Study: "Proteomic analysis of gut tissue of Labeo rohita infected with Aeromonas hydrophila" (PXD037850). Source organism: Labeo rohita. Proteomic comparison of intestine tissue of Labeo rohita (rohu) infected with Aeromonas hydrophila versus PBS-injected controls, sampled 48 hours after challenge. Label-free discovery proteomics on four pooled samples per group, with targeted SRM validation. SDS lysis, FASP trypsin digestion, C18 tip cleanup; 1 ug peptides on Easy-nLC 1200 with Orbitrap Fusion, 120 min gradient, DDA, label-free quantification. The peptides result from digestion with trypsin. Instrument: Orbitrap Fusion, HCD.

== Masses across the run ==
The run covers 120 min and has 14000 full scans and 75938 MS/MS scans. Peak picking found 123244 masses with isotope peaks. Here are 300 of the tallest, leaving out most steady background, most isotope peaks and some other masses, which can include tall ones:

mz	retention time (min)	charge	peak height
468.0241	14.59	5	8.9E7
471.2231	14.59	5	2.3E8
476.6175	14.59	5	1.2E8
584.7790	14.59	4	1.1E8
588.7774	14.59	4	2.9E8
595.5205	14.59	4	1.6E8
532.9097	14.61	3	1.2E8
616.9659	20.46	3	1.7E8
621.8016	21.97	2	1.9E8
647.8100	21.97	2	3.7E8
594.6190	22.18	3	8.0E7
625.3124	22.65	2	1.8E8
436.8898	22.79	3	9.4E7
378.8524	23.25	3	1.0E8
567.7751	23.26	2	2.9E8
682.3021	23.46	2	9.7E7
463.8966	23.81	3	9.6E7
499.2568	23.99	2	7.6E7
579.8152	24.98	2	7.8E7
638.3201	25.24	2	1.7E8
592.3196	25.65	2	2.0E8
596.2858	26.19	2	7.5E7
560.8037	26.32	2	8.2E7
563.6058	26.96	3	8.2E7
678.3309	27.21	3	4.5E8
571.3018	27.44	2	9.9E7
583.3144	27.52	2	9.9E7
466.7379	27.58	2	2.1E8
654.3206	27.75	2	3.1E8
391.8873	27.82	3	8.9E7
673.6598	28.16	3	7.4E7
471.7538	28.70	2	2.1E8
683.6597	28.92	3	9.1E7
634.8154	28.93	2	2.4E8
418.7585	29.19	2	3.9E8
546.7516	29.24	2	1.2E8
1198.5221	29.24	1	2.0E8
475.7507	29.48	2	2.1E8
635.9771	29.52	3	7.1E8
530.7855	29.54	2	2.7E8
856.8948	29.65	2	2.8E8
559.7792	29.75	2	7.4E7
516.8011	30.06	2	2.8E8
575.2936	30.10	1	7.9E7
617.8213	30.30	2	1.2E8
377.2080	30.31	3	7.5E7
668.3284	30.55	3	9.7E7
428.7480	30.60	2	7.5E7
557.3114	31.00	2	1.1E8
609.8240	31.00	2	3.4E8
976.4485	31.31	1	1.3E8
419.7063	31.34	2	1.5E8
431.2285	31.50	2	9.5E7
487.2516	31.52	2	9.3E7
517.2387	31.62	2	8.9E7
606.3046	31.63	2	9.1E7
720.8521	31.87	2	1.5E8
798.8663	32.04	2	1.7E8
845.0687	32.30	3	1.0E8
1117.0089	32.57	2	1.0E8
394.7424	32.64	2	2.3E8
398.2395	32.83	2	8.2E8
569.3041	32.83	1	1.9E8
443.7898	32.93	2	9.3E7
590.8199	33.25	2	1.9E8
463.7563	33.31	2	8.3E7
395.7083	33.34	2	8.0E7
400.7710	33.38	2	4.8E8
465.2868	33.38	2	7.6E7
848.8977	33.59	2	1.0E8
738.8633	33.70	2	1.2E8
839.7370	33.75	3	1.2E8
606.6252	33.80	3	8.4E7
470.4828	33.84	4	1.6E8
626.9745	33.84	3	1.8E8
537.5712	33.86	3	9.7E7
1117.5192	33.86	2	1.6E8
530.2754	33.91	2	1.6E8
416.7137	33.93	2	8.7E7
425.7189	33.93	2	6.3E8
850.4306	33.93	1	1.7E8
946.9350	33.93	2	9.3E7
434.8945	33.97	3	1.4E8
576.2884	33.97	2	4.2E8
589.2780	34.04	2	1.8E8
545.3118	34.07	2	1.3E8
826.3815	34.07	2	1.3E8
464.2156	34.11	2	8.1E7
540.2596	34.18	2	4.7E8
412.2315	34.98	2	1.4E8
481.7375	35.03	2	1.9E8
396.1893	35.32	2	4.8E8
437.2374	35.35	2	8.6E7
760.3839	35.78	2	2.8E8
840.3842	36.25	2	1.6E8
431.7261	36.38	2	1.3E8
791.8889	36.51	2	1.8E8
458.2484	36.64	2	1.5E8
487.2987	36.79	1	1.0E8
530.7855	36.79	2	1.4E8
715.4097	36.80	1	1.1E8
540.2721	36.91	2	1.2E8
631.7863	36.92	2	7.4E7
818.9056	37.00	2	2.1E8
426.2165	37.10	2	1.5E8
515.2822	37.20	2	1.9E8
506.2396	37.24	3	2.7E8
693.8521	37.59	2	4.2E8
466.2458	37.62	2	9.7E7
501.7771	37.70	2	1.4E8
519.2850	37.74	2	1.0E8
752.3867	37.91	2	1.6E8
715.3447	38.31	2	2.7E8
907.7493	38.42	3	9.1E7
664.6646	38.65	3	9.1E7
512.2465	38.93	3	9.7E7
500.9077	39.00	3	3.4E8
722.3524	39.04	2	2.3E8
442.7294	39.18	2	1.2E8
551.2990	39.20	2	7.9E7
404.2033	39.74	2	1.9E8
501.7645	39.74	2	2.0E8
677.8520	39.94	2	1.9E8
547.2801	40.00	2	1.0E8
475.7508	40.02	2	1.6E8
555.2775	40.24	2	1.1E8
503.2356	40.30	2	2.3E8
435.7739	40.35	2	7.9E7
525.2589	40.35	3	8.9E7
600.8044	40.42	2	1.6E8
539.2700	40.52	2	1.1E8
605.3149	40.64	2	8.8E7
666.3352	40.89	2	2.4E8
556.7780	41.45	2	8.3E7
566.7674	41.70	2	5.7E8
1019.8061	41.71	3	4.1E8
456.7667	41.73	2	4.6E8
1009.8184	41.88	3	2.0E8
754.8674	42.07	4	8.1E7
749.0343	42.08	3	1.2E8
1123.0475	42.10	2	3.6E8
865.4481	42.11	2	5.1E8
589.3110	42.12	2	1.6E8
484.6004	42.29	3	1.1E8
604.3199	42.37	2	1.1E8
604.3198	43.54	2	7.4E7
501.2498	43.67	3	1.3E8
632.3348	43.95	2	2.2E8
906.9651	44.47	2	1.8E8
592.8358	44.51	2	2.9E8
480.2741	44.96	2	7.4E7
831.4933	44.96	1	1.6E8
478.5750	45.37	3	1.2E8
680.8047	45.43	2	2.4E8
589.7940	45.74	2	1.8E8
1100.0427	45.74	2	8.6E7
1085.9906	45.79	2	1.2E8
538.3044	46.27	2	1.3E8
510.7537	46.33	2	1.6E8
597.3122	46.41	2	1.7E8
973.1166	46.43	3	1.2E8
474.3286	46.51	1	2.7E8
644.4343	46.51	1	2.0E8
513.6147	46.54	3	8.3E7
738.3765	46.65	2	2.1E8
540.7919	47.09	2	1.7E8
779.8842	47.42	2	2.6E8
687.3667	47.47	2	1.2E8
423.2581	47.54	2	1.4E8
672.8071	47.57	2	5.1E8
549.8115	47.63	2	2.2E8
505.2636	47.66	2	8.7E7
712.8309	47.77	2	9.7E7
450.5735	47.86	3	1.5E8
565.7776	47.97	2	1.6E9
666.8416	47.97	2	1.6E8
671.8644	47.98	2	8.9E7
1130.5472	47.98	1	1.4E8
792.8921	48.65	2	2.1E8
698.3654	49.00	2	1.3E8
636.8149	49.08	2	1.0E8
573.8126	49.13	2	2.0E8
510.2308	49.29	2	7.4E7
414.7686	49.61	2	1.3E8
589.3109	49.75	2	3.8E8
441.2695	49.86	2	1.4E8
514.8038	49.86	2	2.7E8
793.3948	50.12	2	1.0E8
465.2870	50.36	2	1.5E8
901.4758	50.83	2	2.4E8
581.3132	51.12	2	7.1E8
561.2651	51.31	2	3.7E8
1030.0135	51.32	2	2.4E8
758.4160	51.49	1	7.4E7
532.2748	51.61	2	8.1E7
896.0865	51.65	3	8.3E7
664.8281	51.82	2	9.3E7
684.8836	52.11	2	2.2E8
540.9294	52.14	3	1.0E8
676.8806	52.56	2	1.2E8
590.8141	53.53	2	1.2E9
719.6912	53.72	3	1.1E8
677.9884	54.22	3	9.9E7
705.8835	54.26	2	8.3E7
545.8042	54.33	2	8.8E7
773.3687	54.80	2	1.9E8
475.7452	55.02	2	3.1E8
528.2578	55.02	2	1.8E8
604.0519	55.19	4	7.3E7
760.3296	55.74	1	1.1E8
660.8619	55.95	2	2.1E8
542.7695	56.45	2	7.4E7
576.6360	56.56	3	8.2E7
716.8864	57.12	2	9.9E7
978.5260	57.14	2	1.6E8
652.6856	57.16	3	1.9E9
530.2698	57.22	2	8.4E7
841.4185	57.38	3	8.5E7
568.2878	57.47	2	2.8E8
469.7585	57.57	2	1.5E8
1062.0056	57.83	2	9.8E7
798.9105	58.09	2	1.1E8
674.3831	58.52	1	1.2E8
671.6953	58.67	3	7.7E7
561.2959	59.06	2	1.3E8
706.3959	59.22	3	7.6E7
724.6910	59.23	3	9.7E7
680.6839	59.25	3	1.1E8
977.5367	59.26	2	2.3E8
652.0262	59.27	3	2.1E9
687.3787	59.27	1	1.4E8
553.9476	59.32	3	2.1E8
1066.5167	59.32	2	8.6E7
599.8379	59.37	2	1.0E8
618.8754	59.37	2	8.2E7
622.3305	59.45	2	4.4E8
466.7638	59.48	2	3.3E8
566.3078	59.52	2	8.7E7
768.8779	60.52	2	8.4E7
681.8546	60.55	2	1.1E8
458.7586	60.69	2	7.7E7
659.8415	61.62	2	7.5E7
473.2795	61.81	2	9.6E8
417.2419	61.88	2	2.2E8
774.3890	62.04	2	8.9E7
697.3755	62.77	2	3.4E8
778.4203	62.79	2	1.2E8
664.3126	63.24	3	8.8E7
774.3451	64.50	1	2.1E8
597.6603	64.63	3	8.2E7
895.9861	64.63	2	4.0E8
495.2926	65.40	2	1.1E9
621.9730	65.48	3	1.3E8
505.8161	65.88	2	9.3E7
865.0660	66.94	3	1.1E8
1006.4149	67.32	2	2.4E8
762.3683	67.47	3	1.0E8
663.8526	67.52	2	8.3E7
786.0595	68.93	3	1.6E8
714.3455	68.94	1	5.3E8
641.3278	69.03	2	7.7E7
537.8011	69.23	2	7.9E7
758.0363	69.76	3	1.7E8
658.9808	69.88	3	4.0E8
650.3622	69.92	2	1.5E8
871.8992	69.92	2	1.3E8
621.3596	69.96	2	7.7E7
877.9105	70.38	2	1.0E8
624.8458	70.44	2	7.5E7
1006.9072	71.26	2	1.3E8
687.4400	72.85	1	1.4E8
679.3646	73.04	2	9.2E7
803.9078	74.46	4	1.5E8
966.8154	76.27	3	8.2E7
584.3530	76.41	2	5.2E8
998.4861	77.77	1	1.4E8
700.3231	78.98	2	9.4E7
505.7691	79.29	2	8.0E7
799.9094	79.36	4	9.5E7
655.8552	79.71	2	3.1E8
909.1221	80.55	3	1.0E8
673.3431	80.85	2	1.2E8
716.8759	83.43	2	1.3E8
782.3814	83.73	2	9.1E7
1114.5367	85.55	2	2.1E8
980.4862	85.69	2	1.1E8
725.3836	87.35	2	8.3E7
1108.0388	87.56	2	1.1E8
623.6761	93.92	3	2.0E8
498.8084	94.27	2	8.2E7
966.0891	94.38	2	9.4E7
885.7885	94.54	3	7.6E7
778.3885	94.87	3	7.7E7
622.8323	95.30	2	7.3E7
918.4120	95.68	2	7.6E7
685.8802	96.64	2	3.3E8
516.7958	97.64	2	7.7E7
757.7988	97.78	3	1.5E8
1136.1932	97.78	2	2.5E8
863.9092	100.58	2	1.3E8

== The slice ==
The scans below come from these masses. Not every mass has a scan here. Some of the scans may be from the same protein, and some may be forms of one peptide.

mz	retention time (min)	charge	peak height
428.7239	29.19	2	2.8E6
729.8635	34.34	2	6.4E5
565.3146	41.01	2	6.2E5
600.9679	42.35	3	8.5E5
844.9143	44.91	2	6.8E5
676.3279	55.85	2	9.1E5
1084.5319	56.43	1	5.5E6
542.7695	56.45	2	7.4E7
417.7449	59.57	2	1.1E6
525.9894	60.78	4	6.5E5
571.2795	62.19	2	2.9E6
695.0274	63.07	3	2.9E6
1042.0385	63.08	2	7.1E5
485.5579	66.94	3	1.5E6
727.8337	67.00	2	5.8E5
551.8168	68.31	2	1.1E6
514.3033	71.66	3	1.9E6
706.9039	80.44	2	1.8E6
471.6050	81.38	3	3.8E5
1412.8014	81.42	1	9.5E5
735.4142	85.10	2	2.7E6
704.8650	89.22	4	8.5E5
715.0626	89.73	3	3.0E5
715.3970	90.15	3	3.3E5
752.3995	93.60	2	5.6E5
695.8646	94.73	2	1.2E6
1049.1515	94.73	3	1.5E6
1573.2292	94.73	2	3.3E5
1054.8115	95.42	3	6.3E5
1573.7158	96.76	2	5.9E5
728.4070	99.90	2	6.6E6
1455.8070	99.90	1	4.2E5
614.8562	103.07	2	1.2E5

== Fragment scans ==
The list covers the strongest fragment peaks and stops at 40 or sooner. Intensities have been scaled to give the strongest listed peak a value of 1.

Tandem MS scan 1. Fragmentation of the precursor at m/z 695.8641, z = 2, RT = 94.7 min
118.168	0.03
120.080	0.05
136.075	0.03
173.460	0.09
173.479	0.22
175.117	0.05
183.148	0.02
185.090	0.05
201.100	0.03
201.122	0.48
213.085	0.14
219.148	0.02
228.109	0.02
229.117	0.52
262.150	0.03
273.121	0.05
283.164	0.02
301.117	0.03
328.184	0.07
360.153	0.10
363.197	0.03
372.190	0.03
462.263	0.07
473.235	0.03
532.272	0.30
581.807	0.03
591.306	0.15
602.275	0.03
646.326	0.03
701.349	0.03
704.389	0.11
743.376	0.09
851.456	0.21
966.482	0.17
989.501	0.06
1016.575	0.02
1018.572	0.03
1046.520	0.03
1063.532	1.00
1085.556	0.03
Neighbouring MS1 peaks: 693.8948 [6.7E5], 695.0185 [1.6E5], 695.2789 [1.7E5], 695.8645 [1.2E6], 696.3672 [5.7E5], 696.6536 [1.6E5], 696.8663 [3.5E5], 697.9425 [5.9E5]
Peak labels:
| m/z | ion |
|---|---|
| 175.117 | y1 +R |
| 262.150 | y2 +S |
| 363.197 | y3 +T |
| 462.263 | y4 +V |
| 591.306 | y5 +E |
| 704.389 | y6 +L |
| 851.456 | y7 +F |
| 966.482 | y8 +D |
| 1063.532 | y9 +P |
| 532.272 | y9 2+ |
| 581.807 | y10 2+ +V |
| 229.117 | b2 +DL |
| 328.184 | b3 +V |
| 201.122 | a2 |
| 185.090 | internal PD-CO |
| 213.085 | internal PD |
| 360.153 | internal PDF |
| 473.235 | internal PDFL |
| 602.275 | internal PDFLE |
| 701.349 | internal PDFLEV |
| 120.080 | imm F |
Interpretation: DLVPDFLEVTSR
Estimated probability: 99%
From: Guanylate-binding protein 1 (H4Q32_004382, A0ABQ8MY96)

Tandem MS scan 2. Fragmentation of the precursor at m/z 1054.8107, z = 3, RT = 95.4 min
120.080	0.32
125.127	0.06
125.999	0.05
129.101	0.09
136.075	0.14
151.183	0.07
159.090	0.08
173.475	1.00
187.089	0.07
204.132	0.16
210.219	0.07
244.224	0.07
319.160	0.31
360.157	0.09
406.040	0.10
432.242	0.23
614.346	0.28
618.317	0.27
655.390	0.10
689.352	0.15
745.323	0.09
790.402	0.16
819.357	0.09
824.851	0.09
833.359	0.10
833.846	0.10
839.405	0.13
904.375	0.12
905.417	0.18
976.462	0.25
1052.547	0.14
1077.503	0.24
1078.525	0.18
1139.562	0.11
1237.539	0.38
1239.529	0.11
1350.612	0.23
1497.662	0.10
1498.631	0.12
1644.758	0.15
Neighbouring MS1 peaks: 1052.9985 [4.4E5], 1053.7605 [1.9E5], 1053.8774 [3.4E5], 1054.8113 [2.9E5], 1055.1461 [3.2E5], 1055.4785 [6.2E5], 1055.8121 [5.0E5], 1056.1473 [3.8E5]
Peak labels:
| m/z | ion |
|---|---|
| 204.132 | y2 +GK |
| 319.160 | y3 +D |
| 432.242 | y4 +L |
| 618.317 | y5 +W |
| 689.352 | y6 +A |
| 790.402 | y7 +T |
| 905.417 | y8 +D |
| 976.462 | y9 +A |
| 1077.503 | y10 +T |
| 1237.539 | y11 +C[+57.0215] |
| 1350.612 | y12 +I |
| 1644.758 | y14 +FF |
| 819.357 | b9 |
| 129.101 | y1-H2O |
| 120.080 | imm F |
| 159.090 | imm W |
Interpretation: GTLSM[+15.9949]ANAGPNTN[+0.9840]GSQFFIC[+57.0215]TADTAWLDGK
Estimated probability: 70%
Other contenders: GTLSM[+15.9949]ANAGPN[+0.9840]TNGSQFFIC[+57.0215]TADTAWLDGK (confidence 15%); something unlisted (confidence 15%)
From: peptidylprolyl isomerase (ROHU_036535, A0A498N9I9)

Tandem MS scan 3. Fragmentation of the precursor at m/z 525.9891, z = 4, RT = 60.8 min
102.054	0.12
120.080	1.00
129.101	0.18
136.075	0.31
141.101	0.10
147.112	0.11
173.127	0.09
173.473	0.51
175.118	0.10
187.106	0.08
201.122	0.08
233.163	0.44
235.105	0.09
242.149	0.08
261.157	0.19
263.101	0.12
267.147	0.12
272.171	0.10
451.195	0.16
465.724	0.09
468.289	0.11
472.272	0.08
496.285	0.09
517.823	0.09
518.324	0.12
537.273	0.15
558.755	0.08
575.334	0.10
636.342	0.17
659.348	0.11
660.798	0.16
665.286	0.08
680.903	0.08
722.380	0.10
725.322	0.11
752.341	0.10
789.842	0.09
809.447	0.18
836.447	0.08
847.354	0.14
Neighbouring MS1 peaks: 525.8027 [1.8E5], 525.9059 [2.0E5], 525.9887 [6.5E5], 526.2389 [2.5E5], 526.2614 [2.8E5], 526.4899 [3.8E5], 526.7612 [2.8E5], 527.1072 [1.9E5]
Peak labels:
| m/z | ion |
|---|---|
| 147.112 | y1 +K |
| 451.195 | y4 +C[+57.0215]GS |
| 665.286 | y6 +VD |
| 465.724 | y8 2+ +HK |
| 558.755 | y10 2+ +AD |
| 660.798 | y12 2+ +GF |
| 725.322 | y13 2+ +E |
| 789.842 | y14 2+ +E |
| 847.354 | y15 2+ +D |
| 261.157 | b2 +LF |
| 129.101 | y1-H2O |
| 233.163 | a2 |
| 235.105 | internal FD-CO |
| 263.101 | internal FD |
| 102.054 | imm E |
| 120.080 | imm F |
Interpretation: LFFDEEGFADHKVDC[+57.0215]GSK
Estimated probability: 99%
From: N-acetylglucosamine-6-phosphate deacetylase (H4Q32_009709, A0ABQ8MTB3)

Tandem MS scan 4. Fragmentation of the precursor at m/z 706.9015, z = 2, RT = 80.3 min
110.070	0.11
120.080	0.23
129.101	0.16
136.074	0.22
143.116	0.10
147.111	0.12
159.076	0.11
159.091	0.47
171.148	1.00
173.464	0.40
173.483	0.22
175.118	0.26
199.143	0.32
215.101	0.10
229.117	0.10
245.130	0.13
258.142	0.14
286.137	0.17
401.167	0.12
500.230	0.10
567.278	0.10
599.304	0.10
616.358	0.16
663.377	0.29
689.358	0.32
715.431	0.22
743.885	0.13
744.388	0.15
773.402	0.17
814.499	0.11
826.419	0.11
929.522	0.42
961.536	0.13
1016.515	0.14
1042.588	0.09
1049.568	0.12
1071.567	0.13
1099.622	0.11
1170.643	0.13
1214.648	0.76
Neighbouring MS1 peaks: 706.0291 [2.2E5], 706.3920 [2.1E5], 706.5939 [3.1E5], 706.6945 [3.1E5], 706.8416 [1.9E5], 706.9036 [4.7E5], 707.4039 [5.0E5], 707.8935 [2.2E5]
Peak labels:
| m/z | ion |
|---|---|
| 147.111 | y1 +K |
| 616.358 | y5 |
| 715.431 | y6 +V |
| 814.499 | y7 +V |
| 929.522 | y8 +D |
| 1042.588 | y9 +I |
| 1099.622 | y10 +G |
| 1214.648 | y11 +D |
| 199.143 | b2 +VV |
| 599.304 | b6 |
| 129.101 | y1-H2O |
| 258.142 | y2-H2O |
| 171.148 | a2 |
| 215.101 | internal VD |
| 229.117 | internal ID |
| 286.137 | internal DGI |
Interpretation: VVDGIDVVNIIEK
Estimated probability: 99%
From: peptidylprolyl isomerase (ROHU_036535, A0A498N9I9)

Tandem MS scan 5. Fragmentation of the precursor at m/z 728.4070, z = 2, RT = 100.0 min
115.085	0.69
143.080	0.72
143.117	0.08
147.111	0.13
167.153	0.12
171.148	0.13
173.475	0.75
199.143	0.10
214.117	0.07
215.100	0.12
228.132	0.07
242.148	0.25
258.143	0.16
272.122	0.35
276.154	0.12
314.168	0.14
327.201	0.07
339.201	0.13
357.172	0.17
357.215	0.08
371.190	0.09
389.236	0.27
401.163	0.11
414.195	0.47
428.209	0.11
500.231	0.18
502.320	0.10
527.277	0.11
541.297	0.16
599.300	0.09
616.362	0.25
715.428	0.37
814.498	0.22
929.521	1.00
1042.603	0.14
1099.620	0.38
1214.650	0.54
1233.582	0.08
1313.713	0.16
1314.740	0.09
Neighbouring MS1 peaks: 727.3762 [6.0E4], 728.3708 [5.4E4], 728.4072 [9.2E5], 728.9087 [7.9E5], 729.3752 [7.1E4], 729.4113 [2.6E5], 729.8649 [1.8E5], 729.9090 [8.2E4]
Relative to scan 4, the neutral mass is about 43.01 Da heavier. The peaks in common include that scan's y1, y5, y6, y7, y8, y9, y10 and y11. Shifted by that mass: that scan's b2 to 242.148.
Peak labels:
| m/z | ion |
|---|---|
| 147.111 | y1 +K |
| 276.154 | y2 +E |
| 389.236 | y3 +I |
| 502.320 | y4 +I |
| 616.362 | y5 +N |
| 715.428 | y6 +V |
| 814.498 | y7 +V |
| 929.521 | y8 +D |
| 1042.603 | y9 +I |
| 1099.620 | y10 +G |
| 1214.650 | y11 +D |
| 1313.713 | y12 +V |
| 143.080 | b1 +[+43.0058]-V |
| 242.148 | b2 +V |
| 357.172 | b3 +D |
| 414.195 | b4 +G |
| 527.277 | b5 +I |
| 258.143 | y2-H2O |
| 115.085 | a1 |
| 171.148 | internal VV-CO |
| 199.143 | internal VV |
| 214.117 | internal VN |
| 215.100 | internal VD |
| 228.132 | internal NI |
| 272.122 | internal VDG |
| 314.168 | internal DVV |
| 327.201 | internal VNI |
| 401.163 | internal DGID |
| 428.209 | internal DVVN |
Interpretation: [+43.0058]-VVDGIDVVNIIEK
Estimated probability: 90%
From: peptidylprolyl isomerase (ROHU_036535, A0A498N9I9)

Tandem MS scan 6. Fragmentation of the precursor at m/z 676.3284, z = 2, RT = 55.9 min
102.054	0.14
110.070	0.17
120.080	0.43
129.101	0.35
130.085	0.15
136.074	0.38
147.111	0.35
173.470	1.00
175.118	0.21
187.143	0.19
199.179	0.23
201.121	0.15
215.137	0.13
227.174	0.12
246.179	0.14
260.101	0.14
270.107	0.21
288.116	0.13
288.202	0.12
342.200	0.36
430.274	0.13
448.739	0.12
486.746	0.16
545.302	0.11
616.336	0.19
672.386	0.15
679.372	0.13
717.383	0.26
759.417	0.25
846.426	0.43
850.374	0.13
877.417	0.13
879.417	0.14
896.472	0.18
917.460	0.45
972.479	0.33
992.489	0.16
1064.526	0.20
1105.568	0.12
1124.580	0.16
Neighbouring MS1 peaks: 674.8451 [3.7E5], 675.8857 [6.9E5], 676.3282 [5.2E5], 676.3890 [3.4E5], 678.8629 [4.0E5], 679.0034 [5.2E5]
Peak labels:
| m/z | ion |
|---|---|
| 175.118 | y1 +R |
| 288.202 | y2 +L |
| 430.274 | y4 +AA |
| 545.302 | y5 +D |
| 616.336 | y6 +A |
| 717.383 | y7 +T |
| 846.426 | y8 +E |
| 917.460 | y9 +A |
| 1064.526 | y10 +F |
| 288.116 | b3 +GTE |
| 270.107 | b3-H2O |
| 102.054 | imm E |
| 120.080 | imm F |
Interpretation: GTEFAETADAALR
Estimated probability: 99%
From: Glycophorin-C (ROHU_018814, A0A498NEQ0)

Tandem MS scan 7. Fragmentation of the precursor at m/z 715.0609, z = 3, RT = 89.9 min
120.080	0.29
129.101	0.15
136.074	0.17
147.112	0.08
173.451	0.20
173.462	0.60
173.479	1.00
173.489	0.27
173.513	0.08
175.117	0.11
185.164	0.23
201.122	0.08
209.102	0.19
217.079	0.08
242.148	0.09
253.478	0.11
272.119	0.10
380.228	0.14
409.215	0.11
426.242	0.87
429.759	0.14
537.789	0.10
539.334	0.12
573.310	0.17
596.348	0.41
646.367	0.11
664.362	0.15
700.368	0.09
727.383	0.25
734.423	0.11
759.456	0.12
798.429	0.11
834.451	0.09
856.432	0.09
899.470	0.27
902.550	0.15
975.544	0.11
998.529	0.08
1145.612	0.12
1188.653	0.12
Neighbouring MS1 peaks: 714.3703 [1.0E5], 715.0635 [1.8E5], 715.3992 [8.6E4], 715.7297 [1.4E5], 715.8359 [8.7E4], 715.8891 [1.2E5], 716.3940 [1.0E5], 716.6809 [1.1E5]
Peak labels:
| m/z | ion |
|---|---|
| 175.117 | y1 +R |
| 426.242 | y4 +PPG |
| 539.334 | y5 +L |
| 596.348 | y6 +G |
| 727.383 | y7 +M |
| 798.429 | y8 +A |
| 899.470 | y9 +T |
| 998.529 | y10 +V |
| 209.102 | b2 +AH |
| 646.367 | b7 |
| 759.456 | b8 +L |
| 380.228 | b8 2+ |
| 429.759 | b9 2+ +V |
| 537.789 | b11 2+ +TD |
| 1145.612 | b12 +A |
| 573.310 | b12 2+ |
| 409.215 | y4-NH3 |
| 664.362 | b14-H2O 2+ |
| 201.122 | internal VT |
| 217.079 | internal TD |
| 242.148 | internal AGL |
Interpretation: AHPAGLVLVTDAVTAMGLPPGR
Estimated probability: 99%
From: N-acetylglucosamine-6-phosphate deacetylase (H4Q32_009709, A0ABQ8MTB3)

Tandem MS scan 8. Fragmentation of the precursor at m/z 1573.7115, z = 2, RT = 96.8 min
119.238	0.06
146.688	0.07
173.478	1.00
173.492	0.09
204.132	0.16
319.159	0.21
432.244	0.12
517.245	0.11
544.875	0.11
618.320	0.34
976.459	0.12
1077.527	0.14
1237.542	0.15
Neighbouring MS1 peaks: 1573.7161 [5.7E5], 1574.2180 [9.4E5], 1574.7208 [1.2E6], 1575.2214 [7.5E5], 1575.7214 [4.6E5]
Peak labels:
| m/z | ion |
|---|---|
| 204.132 | y2 +GK |
| 319.159 | y3 +D |
| 432.244 | y4 +L |
| 618.320 | y5 +W |
| 976.459 | y9 |
| 1077.527 | y10 +T |
| 1237.542 | y11 +C[+57.0215] |
Interpretation: GTLSMANAGPNTN[+0.9840]GSQFFIC[+57.0215]TADTAWLDGK
Estimated probability: 40%
Other contenders: GTLSMAN[+0.9840]AGPNTNGSQFFIC[+57.0215]TADTAWLDGK (confidence 10%); GTLSMANAGPN[+0.9840]TNGSQFFIC[+57.0215]TADTAWLDGK (confidence 10%); something unlisted (confidence 40%)
From: peptidylprolyl isomerase (ROHU_036535, A0A498N9I9), if the peptide is right

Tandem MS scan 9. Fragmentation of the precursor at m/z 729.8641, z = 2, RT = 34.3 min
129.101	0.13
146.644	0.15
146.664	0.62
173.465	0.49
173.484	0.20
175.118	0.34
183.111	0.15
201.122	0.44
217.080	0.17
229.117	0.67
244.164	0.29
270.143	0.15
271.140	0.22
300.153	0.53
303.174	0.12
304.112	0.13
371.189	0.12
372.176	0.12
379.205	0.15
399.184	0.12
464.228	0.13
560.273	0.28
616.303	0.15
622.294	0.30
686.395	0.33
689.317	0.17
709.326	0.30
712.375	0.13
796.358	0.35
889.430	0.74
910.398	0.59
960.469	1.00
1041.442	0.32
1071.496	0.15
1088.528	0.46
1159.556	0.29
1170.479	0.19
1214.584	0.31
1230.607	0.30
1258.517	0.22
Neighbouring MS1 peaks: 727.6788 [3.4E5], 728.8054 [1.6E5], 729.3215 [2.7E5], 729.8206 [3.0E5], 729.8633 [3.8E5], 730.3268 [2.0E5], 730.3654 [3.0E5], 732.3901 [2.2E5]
Peak labels:
| m/z | ion |
|---|---|
| 175.118 | y1 +R |
| 303.174 | y2 +Q |
| 560.273 | y4 +QE |
| 689.317 | y5 +E |
| 889.430 | y7 +SL |
| 960.469 | y8 +A |
| 1088.528 | y9 +Q |
| 1159.556 | y10 +A |
| 1230.607 | y11 +A |
| 229.117 | b2 +VE |
| 300.153 | b3 +A |
| 371.189 | b4 +A |
| 1071.496 | y9-NH3 |
| 201.122 | a2 |
| 271.140 | internal AAQ |
Interpretation: VEAAQASLEQEQR
Estimated probability: 99%
From: Early endosome antigen 1-like protein (ROHU_026449, A0A498MM90)
Another precursor seems to contribute: LSSEMNSSSASMAR (2+), giving y4 464.228, y6 622.294, y7 709.326, y8 796.358, y9 910.398, y10 1041.442, y11 1170.479

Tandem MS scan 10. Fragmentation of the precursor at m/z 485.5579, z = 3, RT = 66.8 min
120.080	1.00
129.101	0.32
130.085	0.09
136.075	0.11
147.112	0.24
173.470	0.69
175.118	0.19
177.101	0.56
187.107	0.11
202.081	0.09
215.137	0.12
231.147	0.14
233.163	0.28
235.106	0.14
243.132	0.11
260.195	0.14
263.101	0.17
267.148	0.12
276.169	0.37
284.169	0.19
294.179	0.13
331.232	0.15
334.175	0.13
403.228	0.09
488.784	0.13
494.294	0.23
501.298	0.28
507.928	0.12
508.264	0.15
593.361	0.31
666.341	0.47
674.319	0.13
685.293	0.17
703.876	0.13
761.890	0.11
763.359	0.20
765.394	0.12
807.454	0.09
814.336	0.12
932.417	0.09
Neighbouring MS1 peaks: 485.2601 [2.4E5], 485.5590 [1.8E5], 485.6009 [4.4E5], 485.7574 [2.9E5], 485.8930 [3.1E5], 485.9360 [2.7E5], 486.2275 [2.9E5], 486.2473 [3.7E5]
Peak labels:
| m/z | ion |
|---|---|
| 147.112 | y1 +K |
| 284.169 | y2 +H |
| 674.319 | y6 |
| 932.417 | y8 +EE |
| 129.101 | y1-H2O |
| 130.085 | y1-NH3 |
| 267.148 | y2-NH3 |
| 233.163 | a2 |
| 120.080 | imm F |
Interpretation: LFFDEEGFADHK
Estimated probability: 90%
From: N-acetylglucosamine-6-phosphate deacetylase (H4Q32_009709, A0ABQ8MTB3)

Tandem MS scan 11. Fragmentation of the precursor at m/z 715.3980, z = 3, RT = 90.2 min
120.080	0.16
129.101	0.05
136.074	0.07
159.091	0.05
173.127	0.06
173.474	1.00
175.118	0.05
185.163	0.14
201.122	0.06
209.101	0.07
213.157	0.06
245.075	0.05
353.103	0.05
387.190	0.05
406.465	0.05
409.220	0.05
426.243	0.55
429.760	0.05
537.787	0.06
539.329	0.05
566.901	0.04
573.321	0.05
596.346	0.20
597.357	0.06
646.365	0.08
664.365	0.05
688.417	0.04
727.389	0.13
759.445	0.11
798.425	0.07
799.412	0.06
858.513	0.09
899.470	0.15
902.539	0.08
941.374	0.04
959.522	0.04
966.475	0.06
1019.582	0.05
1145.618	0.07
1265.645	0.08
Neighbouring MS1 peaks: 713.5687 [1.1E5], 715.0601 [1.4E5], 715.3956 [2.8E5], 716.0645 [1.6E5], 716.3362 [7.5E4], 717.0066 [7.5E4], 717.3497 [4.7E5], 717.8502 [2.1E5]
Peak labels:
| m/z | ion |
|---|---|
| 175.118 | y1 +R |
| 426.243 | y4 +PPG |
| 539.329 | y5 +L |
| 596.346 | y6 +G |
| 727.389 | y7 +M |
| 798.425 | y8 +A |
| 899.470 | y9 +T |
| 209.101 | b2 +AH |
| 646.365 | b7 |
| 759.445 | b8 +L |
| 858.513 | b9 +V |
| 429.760 | b9 2+ |
| 537.787 | b11 2+ +TD |
| 1145.618 | b12 +A |
| 573.321 | b12 2+ |
| 409.220 | y4-NH3 |
| 959.522 | y20-NH3 2+ |
| 664.365 | b14-H2O 2+ |
| 173.127 | internal VT-CO |
| 185.163 | internal LV-CO |
| 201.122 | internal VT |
| 213.157 | internal LV |
Interpretation: AHPAGLVLVTDAVTAMGLPPGR picked at isotope +1
Estimated probability: 99%
From: N-acetylglucosamine-6-phosphate deacetylase (H4Q32_009709, A0ABQ8MTB3)

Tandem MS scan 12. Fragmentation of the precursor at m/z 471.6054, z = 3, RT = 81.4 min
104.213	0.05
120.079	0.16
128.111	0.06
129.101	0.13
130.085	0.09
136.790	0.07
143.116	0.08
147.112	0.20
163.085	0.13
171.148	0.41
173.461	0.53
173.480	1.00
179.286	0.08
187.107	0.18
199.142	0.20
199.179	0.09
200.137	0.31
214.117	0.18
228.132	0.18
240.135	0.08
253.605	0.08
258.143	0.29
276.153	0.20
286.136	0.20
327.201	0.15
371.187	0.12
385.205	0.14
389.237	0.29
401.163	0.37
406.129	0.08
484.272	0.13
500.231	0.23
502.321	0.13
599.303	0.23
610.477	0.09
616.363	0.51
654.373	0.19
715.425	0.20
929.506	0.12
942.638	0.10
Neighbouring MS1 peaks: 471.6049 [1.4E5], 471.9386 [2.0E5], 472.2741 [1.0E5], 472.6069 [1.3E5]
The same neutral mass as scan 4, at another charge. The peaks in common include that scan's b2, b6, y1, y5 and y6.
Peak labels:
| m/z | ion |
|---|---|
| 147.112 | y1 +K |
| 276.153 | y2 +E |
| 389.237 | y3 +I |
| 502.321 | y4 +I |
| 616.363 | y5 +N |
| 715.425 | y6 +V |
| 199.142 | b2 +VV |
| 371.187 | b4 +DG |
| 484.272 | b5 +I |
| 599.303 | b6 +D |
| 129.101 | y1-H2O |
| 130.085 | y1-NH3 |
| 258.143 | y2-H2O |
| 171.148 | a2 |
| 286.136 | internal DGI |
| 327.201 | internal VNI |
| 385.205 | internal VDGI |
| 401.163 | internal DGID |
Interpretation: VVDGIDVVNIIEK
Estimated probability: 99%
From: peptidylprolyl isomerase (ROHU_036535, A0A498N9I9)

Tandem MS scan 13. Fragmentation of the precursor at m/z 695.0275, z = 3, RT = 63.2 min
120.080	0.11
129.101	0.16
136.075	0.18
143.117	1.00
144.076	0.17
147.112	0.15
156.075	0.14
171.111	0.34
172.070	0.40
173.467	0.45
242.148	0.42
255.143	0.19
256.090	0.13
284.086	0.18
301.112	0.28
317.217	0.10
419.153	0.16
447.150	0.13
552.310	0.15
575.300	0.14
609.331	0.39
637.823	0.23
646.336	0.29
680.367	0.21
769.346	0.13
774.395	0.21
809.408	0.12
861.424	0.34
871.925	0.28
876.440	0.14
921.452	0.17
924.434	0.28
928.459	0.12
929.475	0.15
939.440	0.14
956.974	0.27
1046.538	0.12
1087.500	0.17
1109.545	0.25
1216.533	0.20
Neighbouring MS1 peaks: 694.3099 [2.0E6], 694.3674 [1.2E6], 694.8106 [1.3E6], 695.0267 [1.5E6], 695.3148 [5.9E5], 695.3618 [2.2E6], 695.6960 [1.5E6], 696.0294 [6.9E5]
Peak labels:
| m/z | ion |
|---|---|
| 147.112 | y1 +K |
| 317.217 | y3 +AV |
| 575.300 | y5 +EE |
| 646.336 | y6 +A |
| 774.395 | y7 +Q |
| 861.424 | y8 +S |
| 871.925 | y17 2+ |
| 921.452 | y18 2+ +V |
| 956.974 | y19 2+ +A |
| 171.111 | b2 +GI |
| 242.148 | b3 +A |
| 1109.545 | b12 |
| 129.101 | y1-H2O |
| 143.117 | a2 |
Interpretation: GIAVSLGHSTADLSQAEEAVK
Estimated probability: 99%
From: N-acetylglucosamine-6-phosphate deacetylase (H4Q32_009709, A0ABQ8MTB3)

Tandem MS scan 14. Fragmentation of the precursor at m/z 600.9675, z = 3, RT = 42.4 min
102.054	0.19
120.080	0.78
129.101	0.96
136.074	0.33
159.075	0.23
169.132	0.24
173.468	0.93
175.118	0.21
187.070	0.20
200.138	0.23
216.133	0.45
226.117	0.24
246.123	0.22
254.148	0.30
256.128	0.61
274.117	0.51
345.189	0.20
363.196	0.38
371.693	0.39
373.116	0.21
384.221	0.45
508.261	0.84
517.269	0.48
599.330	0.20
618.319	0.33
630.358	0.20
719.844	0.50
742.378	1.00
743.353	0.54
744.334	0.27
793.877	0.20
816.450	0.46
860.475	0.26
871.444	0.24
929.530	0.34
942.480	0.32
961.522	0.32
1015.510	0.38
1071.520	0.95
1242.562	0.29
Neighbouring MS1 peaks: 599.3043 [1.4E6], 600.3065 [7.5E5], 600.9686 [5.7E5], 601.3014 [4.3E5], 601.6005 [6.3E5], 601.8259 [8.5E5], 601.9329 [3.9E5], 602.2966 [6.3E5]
Peak labels:
| m/z | ion |
|---|---|
| 175.118 | y1 +R |
| 1242.562 | y11 |
| 719.844 | y13 2+ +PV |
| 216.133 | b2 +SK |
| 363.196 | b3 +F |
| 345.189 | b3-H2O |
| 254.148 | internal PVG |
| 102.054 | imm E |
| 120.080 | imm F |
Interpretation: SKFPVGVDDISSEHQR
Estimated probability: 90%
From: Guanylate-binding protein 1 (H4Q32_004382, A0ABQ8MY96)

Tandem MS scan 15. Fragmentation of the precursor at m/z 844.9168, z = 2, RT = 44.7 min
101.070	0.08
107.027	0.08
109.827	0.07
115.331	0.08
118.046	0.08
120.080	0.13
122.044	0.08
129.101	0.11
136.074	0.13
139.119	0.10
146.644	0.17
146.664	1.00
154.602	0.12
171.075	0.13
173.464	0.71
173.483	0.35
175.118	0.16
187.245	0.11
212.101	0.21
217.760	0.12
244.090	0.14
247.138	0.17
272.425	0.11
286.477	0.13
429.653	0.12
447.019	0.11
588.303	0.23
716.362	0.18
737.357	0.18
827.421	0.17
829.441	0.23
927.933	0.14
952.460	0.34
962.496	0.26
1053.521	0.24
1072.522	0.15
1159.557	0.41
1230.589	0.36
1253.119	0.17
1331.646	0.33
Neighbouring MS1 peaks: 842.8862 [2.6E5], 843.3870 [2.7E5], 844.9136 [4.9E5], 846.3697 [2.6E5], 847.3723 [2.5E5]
Peak labels:
| m/z | ion |
|---|---|
| 175.118 | y1 +R |
| 588.303 | y5 |
| 716.362 | y6 +Q |
| 829.441 | y7 +L |
| 1072.522 | y9 +DQ |
| 1159.557 | y10 +S |
| 1230.589 | y11 +A |
| 1331.646 | y12 +T |
| 212.101 | b3-H2O |
| 101.070 | imm Q |
Interpretation: ASAQTASDQLQGLNER
Estimated probability: 99%
From: Cytoskeleton-associated protein 4 (H4Q32_022769, A0ABQ8MSX0)

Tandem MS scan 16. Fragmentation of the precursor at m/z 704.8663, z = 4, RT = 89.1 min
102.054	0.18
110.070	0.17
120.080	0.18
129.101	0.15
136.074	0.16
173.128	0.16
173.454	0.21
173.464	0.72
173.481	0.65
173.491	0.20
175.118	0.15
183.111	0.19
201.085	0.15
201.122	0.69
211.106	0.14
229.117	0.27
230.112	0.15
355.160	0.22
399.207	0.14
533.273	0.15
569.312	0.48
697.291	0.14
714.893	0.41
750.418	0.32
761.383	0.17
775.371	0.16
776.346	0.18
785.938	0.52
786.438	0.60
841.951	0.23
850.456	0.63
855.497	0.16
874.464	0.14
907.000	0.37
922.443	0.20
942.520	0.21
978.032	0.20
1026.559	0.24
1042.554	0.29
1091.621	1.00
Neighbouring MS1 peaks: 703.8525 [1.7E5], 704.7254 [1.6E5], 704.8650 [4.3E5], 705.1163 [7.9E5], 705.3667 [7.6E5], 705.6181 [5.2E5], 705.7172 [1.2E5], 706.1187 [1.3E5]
Peak labels:
| m/z | ion |
|---|---|
| 175.118 | y1 +R |
| 399.207 | y3 +SH |
| 569.312 | y5 +GI |
| 1091.621 | y10 |
| 714.893 | y13 2+ +SLH |
| 750.418 | y14 2+ +A |
| 785.938 | y15 2+ +A |
| 850.456 | y16 2+ +E |
| 907.000 | y17 2+ +L |
| 942.520 | y18 2+ +A |
| 978.032 | y19 2+ +A |
| 1042.554 | y20 2+ +E |
| 229.117 | b2 +EV |
| 841.951 | y16-NH3 2+ |
| 211.106 | b2-H2O |
| 355.160 | b4-H2O |
| 102.054 | a1 |
| 201.122 | a2 |
| 201.085 | internal EA |
| 230.112 | internal AAS |
| 110.070 | imm H |
| 786.438 | y15 2+ 13C |
Interpretation: EVSGC[+57.0215]TVEAALEAASLHPAQLLGISHR
Estimated probability: 99%
From: N-acetylglucosamine-6-phosphate deacetylase (H4Q32_009709, A0ABQ8MTB3)

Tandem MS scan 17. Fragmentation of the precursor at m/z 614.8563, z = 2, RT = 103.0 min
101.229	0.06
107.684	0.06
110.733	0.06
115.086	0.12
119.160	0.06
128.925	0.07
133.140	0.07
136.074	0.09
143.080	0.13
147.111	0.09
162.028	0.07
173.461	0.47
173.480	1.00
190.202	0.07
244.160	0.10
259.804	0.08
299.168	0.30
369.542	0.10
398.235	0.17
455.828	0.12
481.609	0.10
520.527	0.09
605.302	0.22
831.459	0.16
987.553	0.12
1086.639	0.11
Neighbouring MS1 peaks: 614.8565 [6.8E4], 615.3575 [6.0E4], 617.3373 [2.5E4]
Peak labels:
| m/z | ion |
|---|---|
| 147.111 | y1 +K |
| 605.302 | y5 |
| 831.459 | y7 +LL |
| 987.553 | y9 +GV |
| 143.080 | b1 +[+43.0058]-V |
| 299.168 | b3 +VG |
| 398.235 | b4 +V |
| 115.086 | a1 |
Interpretation: [+43.0058]-VVGVLLGSWQK
Estimated probability: 90%
From: 26S proteasome non-ATPase regulatory subunit 7 (ROHU_036151, A0A498NJ90)

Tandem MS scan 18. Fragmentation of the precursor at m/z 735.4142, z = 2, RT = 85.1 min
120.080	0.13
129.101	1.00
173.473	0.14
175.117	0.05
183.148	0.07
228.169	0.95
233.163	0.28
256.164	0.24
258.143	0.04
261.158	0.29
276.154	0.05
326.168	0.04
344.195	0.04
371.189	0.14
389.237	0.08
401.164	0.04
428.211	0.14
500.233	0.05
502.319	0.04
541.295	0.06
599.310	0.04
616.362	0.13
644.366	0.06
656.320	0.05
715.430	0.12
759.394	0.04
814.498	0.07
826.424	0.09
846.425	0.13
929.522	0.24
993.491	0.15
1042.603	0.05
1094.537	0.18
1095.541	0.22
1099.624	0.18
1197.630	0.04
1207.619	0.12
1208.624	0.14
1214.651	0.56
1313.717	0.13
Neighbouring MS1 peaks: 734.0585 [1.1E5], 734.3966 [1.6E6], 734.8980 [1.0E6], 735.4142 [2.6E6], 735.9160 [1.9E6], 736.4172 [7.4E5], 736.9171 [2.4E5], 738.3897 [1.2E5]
Relative to scan 12, the neutral mass is about 57.02 Da heavier. Shared peaks include that scan's y2, y3, y4, y5 and y6. Shifted by that mass: scan 12's b2 to 256.164, b4 to 428.211, b5 to 541.295, b6 to 656.320.
Peak labels:
| m/z | ion |
|---|---|
| 276.154 | y2 +EK |
| 389.237 | y3 +I |
| 502.319 | y4 +I |
| 616.362 | y5 +N |
| 715.430 | y6 +V |
| 814.498 | y7 +V |
| 929.522 | y8 +D |
| 1042.603 | y9 +I |
| 1099.624 | y10 +G |
| 1214.651 | y11 +D |
| 1313.717 | y12 +V |
| 256.164 | b2 +[+57.0215]-VV |
| 371.189 | b3 +D |
| 428.211 | b4 +G |
| 541.295 | b5 +I |
| 656.320 | b6 +D |
| 258.143 | y2-H2O |
| 1197.630 | y11-NH3 |
| 129.101 | a1 |
| 228.169 | a2 |
| 401.164 | internal DGID |
Interpretation: [+57.0215]-VVDGIDVVNIIEK
Estimated probability: 85%
Other contenders: something unlisted (confidence 15%)
From: peptidylprolyl isomerase (ROHU_036535, A0A498N9I9)

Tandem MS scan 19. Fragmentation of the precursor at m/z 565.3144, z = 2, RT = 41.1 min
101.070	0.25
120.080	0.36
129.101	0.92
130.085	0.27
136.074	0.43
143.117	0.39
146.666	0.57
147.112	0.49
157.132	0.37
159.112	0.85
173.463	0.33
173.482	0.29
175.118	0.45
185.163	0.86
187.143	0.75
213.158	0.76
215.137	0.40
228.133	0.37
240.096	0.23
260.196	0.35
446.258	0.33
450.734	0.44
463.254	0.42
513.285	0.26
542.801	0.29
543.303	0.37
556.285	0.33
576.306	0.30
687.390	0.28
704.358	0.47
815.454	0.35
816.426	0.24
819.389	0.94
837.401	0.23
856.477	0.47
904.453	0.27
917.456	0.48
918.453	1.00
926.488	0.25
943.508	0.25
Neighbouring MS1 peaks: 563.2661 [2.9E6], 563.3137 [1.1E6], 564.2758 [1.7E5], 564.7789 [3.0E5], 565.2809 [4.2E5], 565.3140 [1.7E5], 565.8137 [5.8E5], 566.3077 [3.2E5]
Peak labels:
| m/z | ion |
|---|---|
| 147.112 | y1 +K |
| 260.196 | y2 +L |
| 446.258 | y4 +GE |
| 687.390 | y6 +LQ |
| 815.454 | y7 +Q |
| 943.508 | y8 +Q |
| 129.101 | y1-H2O |
| 130.085 | y1-NH3 |
| 926.488 | y8-NH3 |
| 463.254 | y8-H2O 2+ |
| 513.285 | y9-NH3 2+ |
| 159.112 | a2 |
| 101.070 | imm Q |
Interpretation: SVQQLQGELK
Estimated probability: 99%
From: Early endosome antigen 1-like protein (ROHU_026449, A0A498MM90)
Another precursor seems to contribute: VLVDQGSGLSR (2+), giving y1 175.118, b2 213.158, y6 576.306, y7 704.358, y8 819.389, y9 918.453

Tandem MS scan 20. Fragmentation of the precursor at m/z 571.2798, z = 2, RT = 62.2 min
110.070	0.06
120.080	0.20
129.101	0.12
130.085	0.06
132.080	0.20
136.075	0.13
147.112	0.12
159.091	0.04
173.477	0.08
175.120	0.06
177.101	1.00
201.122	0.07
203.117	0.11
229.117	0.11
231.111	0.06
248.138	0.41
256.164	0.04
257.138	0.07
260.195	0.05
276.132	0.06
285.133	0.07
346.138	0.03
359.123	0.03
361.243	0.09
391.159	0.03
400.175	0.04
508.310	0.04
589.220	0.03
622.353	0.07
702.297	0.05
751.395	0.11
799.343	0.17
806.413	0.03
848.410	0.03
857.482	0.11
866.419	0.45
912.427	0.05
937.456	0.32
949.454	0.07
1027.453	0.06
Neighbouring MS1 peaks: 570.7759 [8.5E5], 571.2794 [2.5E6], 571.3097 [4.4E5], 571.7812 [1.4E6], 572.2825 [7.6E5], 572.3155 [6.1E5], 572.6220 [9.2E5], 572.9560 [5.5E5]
Peak labels:
| m/z | ion |
|---|---|
| 147.112 | y1 +K |
| 260.195 | y2 +L |
| 361.243 | y3 +T |
| 508.310 | y4 +F |
| 622.353 | y5 +N |
| 751.395 | y6 +E |
| 866.419 | y7 +D |
| 937.456 | y8 +A |
| 276.132 | b2 +[+57.0215]-FA |
| 391.159 | b3 +D |
| 129.101 | y1-H2O |
| 130.085 | y1-NH3 |
| 848.410 | y7-H2O |
| 177.101 | a1 |
| 248.138 | a2 |
| 120.080 | imm F |
Interpretation: [+57.0215]-FADENFTLK
Estimated probability: 80%
Other contenders: something unlisted (confidence 20%)
From: peptidylprolyl isomerase (ROHU_036535, A0A498N9I9), if the peptide is right

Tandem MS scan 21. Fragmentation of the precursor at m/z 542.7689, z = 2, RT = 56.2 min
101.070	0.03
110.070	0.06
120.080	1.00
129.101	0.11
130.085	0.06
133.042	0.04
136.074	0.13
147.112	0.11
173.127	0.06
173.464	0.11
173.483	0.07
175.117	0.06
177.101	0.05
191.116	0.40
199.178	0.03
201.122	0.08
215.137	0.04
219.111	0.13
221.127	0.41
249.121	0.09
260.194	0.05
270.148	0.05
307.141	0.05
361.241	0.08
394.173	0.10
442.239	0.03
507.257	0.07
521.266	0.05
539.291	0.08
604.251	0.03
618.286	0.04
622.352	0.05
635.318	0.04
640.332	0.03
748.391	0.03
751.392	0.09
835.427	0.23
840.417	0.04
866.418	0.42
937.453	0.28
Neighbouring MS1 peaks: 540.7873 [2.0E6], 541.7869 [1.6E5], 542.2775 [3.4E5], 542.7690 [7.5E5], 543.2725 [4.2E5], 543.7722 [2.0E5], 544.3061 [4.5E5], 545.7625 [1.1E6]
Peak labels:
| m/z | ion |
|---|---|
| 147.112 | y1 +K |
| 260.194 | y2 +L |
| 361.241 | y3 +T |
| 622.352 | y5 +NF |
| 751.392 | y6 +E |
| 866.418 | y7 +D |
| 937.453 | y8 +A |
| 219.111 | b2 +FA |
| 129.101 | y1-H2O |
| 130.085 | y1-NH3 |
| 191.116 | a2 |
| 215.137 | internal TL |
| 221.127 | internal FT-CO |
| 249.121 | internal FT |
| 120.080 | imm F |
Interpretation: FADENFTLK
Estimated probability: 99%
From: peptidylprolyl isomerase (ROHU_036535, A0A498N9I9)

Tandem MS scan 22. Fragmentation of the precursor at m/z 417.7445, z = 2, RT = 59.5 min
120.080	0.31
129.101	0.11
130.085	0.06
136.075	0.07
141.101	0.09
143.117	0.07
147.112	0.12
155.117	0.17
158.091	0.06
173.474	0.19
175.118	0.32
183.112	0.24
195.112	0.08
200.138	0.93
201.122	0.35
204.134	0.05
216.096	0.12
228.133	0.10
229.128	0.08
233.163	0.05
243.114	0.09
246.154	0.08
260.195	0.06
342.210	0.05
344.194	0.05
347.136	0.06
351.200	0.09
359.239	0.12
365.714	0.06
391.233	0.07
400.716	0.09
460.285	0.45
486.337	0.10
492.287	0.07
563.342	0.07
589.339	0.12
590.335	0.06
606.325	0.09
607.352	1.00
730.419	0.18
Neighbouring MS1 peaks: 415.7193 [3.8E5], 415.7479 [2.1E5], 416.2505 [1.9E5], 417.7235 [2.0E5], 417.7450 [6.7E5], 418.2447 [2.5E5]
Peak labels:
| m/z | ion |
|---|---|
| 175.118 | y1 +R |
| 246.154 | y2 +A |
| 359.239 | y3 +L |
| 460.285 | y4 +T |
| 607.352 | y5 +F |
| 228.133 | b2 +NL |
| 158.091 | y1-NH3 |
| 229.128 | y2-NH3 |
| 342.210 | y3-NH3 |
| 200.138 | a2 |
| 120.080 | imm F |
Interpretation: NLFTLAR
Estimated probability: 95%
From: vesicle-fusing ATPase (ROHU_019717, A0A498N0L6)

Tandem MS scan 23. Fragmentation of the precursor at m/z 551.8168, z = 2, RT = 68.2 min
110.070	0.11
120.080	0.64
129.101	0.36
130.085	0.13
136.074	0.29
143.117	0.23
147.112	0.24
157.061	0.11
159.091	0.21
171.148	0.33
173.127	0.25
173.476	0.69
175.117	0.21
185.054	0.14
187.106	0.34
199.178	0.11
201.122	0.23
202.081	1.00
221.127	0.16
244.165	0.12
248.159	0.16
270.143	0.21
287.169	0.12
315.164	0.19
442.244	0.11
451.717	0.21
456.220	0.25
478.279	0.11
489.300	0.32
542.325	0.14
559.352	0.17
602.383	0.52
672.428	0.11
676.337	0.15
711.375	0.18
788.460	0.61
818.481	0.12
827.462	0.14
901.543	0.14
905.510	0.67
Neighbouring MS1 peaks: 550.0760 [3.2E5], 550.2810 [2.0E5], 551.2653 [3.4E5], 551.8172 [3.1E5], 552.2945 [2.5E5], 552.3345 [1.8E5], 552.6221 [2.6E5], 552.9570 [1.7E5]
Peak labels:
| m/z | ion |
|---|---|
| 147.112 | y1 +K |
| 248.159 | y2 +T |
| 489.300 | y5 +AAV |
| 602.383 | y6 +L |
| 788.460 | y7 +W |
| 901.543 | y8 +I |
| 202.081 | b2 +SN |
| 315.164 | b3 +I |
| 129.101 | y1-H2O |
| 130.085 | y1-NH3 |
| 185.054 | b2-NH3 |
| 287.169 | a3 |
| 442.244 | internal WLAA |
| 159.091 | imm W |
Interpretation: SNIWLAAVTK
Estimated probability: 99%
From: AP-2 complex subunit mu isoform X2 (ROHU_004364, A0A498MHX2)

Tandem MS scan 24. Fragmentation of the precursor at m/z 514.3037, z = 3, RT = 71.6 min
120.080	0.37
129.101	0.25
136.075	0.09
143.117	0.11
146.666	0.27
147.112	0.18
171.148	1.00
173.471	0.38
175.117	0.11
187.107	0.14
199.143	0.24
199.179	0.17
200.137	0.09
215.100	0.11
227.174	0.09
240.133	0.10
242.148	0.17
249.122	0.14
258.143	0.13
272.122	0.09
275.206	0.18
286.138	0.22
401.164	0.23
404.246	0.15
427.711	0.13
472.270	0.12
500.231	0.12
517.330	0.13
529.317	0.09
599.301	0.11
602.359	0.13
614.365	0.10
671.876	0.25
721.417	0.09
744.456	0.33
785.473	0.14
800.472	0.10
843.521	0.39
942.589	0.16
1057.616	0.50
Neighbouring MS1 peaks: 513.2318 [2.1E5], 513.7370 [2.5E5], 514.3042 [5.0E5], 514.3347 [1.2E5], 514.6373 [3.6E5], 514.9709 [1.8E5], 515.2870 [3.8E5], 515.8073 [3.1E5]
Relative to scan 12, this peptide measures about 128.09 Da heavier. The peaks in common include scan 12's b2, b6 and y1. Shifted by that mass: that scan's y2 to 404.246 (y3 here), y3 to 517.330 (y4 here), y5 to 744.456 (y6 here), y6 to 843.521 (y7 here).
Peak labels:
| m/z | ion |
|---|---|
| 147.112 | y1 +K |
| 275.206 | y2 +K |
| 404.246 | y3 +E |
| 517.330 | y4 +I |
| 744.456 | y6 +NI |
| 843.521 | y7 +V |
| 942.589 | y8 +V |
| 1057.616 | y9 +D |
| 529.317 | y9 2+ |
| 614.365 | y11 2+ +GI |
| 671.876 | y12 2+ +D |
| 721.417 | y13 2+ +V |
| 199.143 | b2 +VV |
| 599.301 | b6 |
| 129.101 | y1-H2O |
| 171.148 | a2 |
| 187.107 | internal VD-CO |
| 199.179 | internal II-CO |
| 215.100 | internal VD |
| 227.174 | internal II |
| 240.133 | internal EK-H2O |
| 258.143 | internal EK |
| 272.122 | internal VDG |
| 286.138 | internal DGI |
| 401.164 | internal DGID |
Interpretation: VVDGIDVVNIIEKK
Estimated probability: 99%
From: peptidylprolyl isomerase (ROHU_036535, A0A498N9I9)

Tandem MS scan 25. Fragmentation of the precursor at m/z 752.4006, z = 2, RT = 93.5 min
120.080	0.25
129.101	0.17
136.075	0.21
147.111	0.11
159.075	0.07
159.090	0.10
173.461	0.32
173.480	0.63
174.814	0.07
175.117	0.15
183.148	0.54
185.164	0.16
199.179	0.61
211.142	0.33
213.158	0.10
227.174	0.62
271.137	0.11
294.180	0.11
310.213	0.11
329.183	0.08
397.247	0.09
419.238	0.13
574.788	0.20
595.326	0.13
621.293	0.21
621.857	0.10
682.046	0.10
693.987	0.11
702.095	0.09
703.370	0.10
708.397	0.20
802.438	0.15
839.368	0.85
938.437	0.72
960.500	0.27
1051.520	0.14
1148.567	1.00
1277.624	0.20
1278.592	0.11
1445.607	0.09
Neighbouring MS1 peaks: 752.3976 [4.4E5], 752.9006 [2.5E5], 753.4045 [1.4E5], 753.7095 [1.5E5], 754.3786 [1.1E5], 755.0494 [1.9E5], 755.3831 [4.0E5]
Peak labels:
| m/z | ion |
|---|---|
| 175.117 | y1 +R |
| 419.238 | y3 +ML |
| 621.293 | y5 +SD |
| 839.368 | y7 +SM |
| 938.437 | y8 +V |
| 1051.520 | y9 +I |
| 1148.567 | y10 +P |
| 574.788 | y10 2+ |
| 1277.624 | y11 +E |
| 227.174 | b2 +LL |
| 199.179 | a2 |
| 183.148 | internal PI-CO |
| 185.164 | internal IV-CO |
| 211.142 | internal PI |
| 213.158 | internal IV |
Interpretation: LLEPIVSMSDMLR
Estimated probability: 99%
From: vesicle-fusing ATPase (ROHU_019717, A0A498N0L6)

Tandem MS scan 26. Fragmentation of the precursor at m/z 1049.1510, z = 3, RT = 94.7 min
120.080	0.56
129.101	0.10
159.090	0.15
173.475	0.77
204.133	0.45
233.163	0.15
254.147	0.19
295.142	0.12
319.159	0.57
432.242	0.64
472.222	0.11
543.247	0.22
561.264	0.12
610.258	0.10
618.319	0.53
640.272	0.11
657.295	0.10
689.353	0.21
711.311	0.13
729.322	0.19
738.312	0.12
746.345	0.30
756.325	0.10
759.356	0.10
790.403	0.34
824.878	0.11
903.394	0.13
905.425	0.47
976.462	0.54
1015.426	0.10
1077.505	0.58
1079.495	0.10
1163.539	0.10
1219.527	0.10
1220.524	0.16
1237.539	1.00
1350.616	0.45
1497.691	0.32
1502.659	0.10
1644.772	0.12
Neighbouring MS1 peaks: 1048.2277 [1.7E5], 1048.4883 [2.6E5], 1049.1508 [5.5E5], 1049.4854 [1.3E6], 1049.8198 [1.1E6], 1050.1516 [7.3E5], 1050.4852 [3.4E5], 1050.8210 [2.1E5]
Peak labels:
| m/z | ion |
|---|---|
| 204.133 | y2 +GK |
| 319.159 | y3 +D |
| 432.242 | y4 +L |
| 618.319 | y5 +W |
| 689.353 | y6 +A |
| 790.403 | y7 +T |
| 905.425 | y8 +D |
| 976.462 | y9 +A |
| 1077.505 | y10 +T |
| 1237.539 | y11 +C[+57.0215] |
| 1350.616 | y12 +I |
| 1497.691 | y13 +F |
| 1644.772 | y14 +F |
| 561.264 | b6 |
| 746.345 | b8 +NA |
| 129.101 | y1-H2O |
| 1219.527 | y11-H2O |
| 1220.524 | y11-NH3 |
| 254.147 | b3-H2O |
| 472.222 | b5-H2O |
| 543.247 | b6-H2O |
| 657.295 | b7-H2O |
| 729.322 | b8-NH3 |
| 295.142 | internal FF |
| 120.080 | imm F |
| 159.090 | imm W |
Interpretation: GTLSMANAGPNTNGSQFFIC[+57.0215]TADTAWLDGK
Estimated probability: 99%
From: peptidylprolyl isomerase (ROHU_036535, A0A498N9I9)

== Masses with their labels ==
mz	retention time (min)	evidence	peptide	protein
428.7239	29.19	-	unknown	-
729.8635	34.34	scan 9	VEAAQASLEQEQR	Early endosome antigen 1-like protein (A0A498MM90)
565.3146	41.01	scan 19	SVQQLQGELK	Early endosome antigen 1-like protein (A0A498MM90)
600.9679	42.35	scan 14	SKFPVGVDDISSEHQR	Guanylate-binding protein 1 (A0ABQ8MY96)
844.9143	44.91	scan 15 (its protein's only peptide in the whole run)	ASAQTASDQLQGLNER	Cytoskeleton-associated protein 4 (A0ABQ8MSX0) (rests on one peptide)
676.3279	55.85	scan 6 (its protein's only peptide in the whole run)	GTEFAETADAALR	Glycophorin-C (A0A498NEQ0) (rests on one peptide)
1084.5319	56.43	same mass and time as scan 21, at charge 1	FADENFTLK	peptidylprolyl isomerase (A0A498N9I9)
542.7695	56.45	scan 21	FADENFTLK	peptidylprolyl isomerase (A0A498N9I9)
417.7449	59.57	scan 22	NLFTLAR	vesicle-fusing ATPase (A0A498N0L6)
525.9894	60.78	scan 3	LFFDEEGFADHKVDC[+57.0215]GSK	N-acetylglucosamine-6-phosphate deacetylase (A0ABQ8MTB3)
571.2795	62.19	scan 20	[+57.0215]-FADENFTLK (uncertain)	peptidylprolyl isomerase (A0A498N9I9), if the peptide is right
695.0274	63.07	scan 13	GIAVSLGHSTADLSQAEEAVK	N-acetylglucosamine-6-phosphate deacetylase (A0ABQ8MTB3)
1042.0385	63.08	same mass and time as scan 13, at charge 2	GIAVSLGHSTADLSQAEEAVK	N-acetylglucosamine-6-phosphate deacetylase (A0ABQ8MTB3)
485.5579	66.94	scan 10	LFFDEEGFADHK	N-acetylglucosamine-6-phosphate deacetylase (A0ABQ8MTB3)
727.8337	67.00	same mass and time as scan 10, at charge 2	LFFDEEGFADHK	N-acetylglucosamine-6-phosphate deacetylase (A0ABQ8MTB3)
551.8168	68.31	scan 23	SNIWLAAVTK	AP-2 complex subunit mu isoform X2 (A0A498MHX2)
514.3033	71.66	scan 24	VVDGIDVVNIIEKK	peptidylprolyl isomerase (A0A498N9I9)
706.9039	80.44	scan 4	VVDGIDVVNIIEK	peptidylprolyl isomerase (A0A498N9I9)
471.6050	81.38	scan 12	VVDGIDVVNIIEK	peptidylprolyl isomerase (A0A498N9I9)
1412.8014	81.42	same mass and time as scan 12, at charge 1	VVDGIDVVNIIEK	peptidylprolyl isomerase (A0A498N9I9)
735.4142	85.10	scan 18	[+57.0215]-VVDGIDVVNIIEK	peptidylprolyl isomerase (A0A498N9I9)
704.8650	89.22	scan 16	EVSGC[+57.0215]TVEAALEAASLHPAQLLGISHR	N-acetylglucosamine-6-phosphate deacetylase (A0ABQ8MTB3)
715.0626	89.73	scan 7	AHPAGLVLVTDAVTAMGLPPGR	N-acetylglucosamine-6-phosphate deacetylase (A0ABQ8MTB3)
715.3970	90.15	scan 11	AHPAGLVLVTDAVTAMGLPPGR picked at isotope +1	N-acetylglucosamine-6-phosphate deacetylase (A0ABQ8MTB3)
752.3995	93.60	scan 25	LLEPIVSMSDMLR	vesicle-fusing ATPase (A0A498N0L6)
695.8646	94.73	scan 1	DLVPDFLEVTSR	Guanylate-binding protein 1 (A0ABQ8MY96)
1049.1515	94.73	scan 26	GTLSMANAGPNTNGSQFFIC[+57.0215]TADTAWLDGK	peptidylprolyl isomerase (A0A498N9I9)
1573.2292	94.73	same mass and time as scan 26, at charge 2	GTLSMANAGPNTNGSQFFIC[+57.0215]TADTAWLDGK	peptidylprolyl isomerase (A0A498N9I9)
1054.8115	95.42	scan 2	GTLSM[+15.9949]ANAGPNTN[+0.9840]GSQFFIC[+57.0215]TADTAWLDGK (uncertain)	peptidylprolyl isomerase (A0A498N9I9)
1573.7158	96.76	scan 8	GTLSMANAGPNTN[+0.9840]GSQFFIC[+57.0215]TADTAWLDGK (only a guess)	peptidylprolyl isomerase (A0A498N9I9), if the peptide is right
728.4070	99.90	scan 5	[+43.0058]-VVDGIDVVNIIEK	peptidylprolyl isomerase (A0A498N9I9)
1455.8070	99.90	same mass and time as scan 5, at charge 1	[+43.0058]-VVDGIDVVNIIEK	peptidylprolyl isomerase (A0A498N9I9)
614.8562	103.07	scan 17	[+43.0058]-VVGVLLGSWQK	26S proteasome non-ATPase regulatory subunit 7 (A0A498NJ90)

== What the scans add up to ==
- Scans 1 and 14: 2 peptides of Guanylate-binding protein 1 (H4Q32_004382, A0ABQ8MY96). These scans cover residues 853-864 and 940-955 of its 1180 residues.
- Scans 2, 4, 5, 12, 18, 21, 24 and 26: 4 peptides of peptidylprolyl isomerase (ROHU_036535, A0A498N9I9). These scans cover residues 879-887, 892-921 and 928-941 of its 960 residues. Scans 8 and 20 may belong here too.
- Scans 3, 7, 10, 11, 13 and 16: 5 peptides of N-acetylglucosamine-6-phosphate deacetylase (H4Q32_009709, A0ABQ8MTB3). These scans cover residues 104-121, 264-284, 344-365 and 404-430 of its 464 residues.
- Scans 9 and 19: 2 peptides of Early endosome antigen 1-like protein (ROHU_026449, A0A498MM90). These scans cover residues 921-930 and 1136-1148 of its 1344 residues.
- Scans 22 and 25: 2 peptides of vesicle-fusing ATPase (ROHU_019717, A0A498N0L6). These scans cover residues 235-241 and 421-433 of its 461 residues.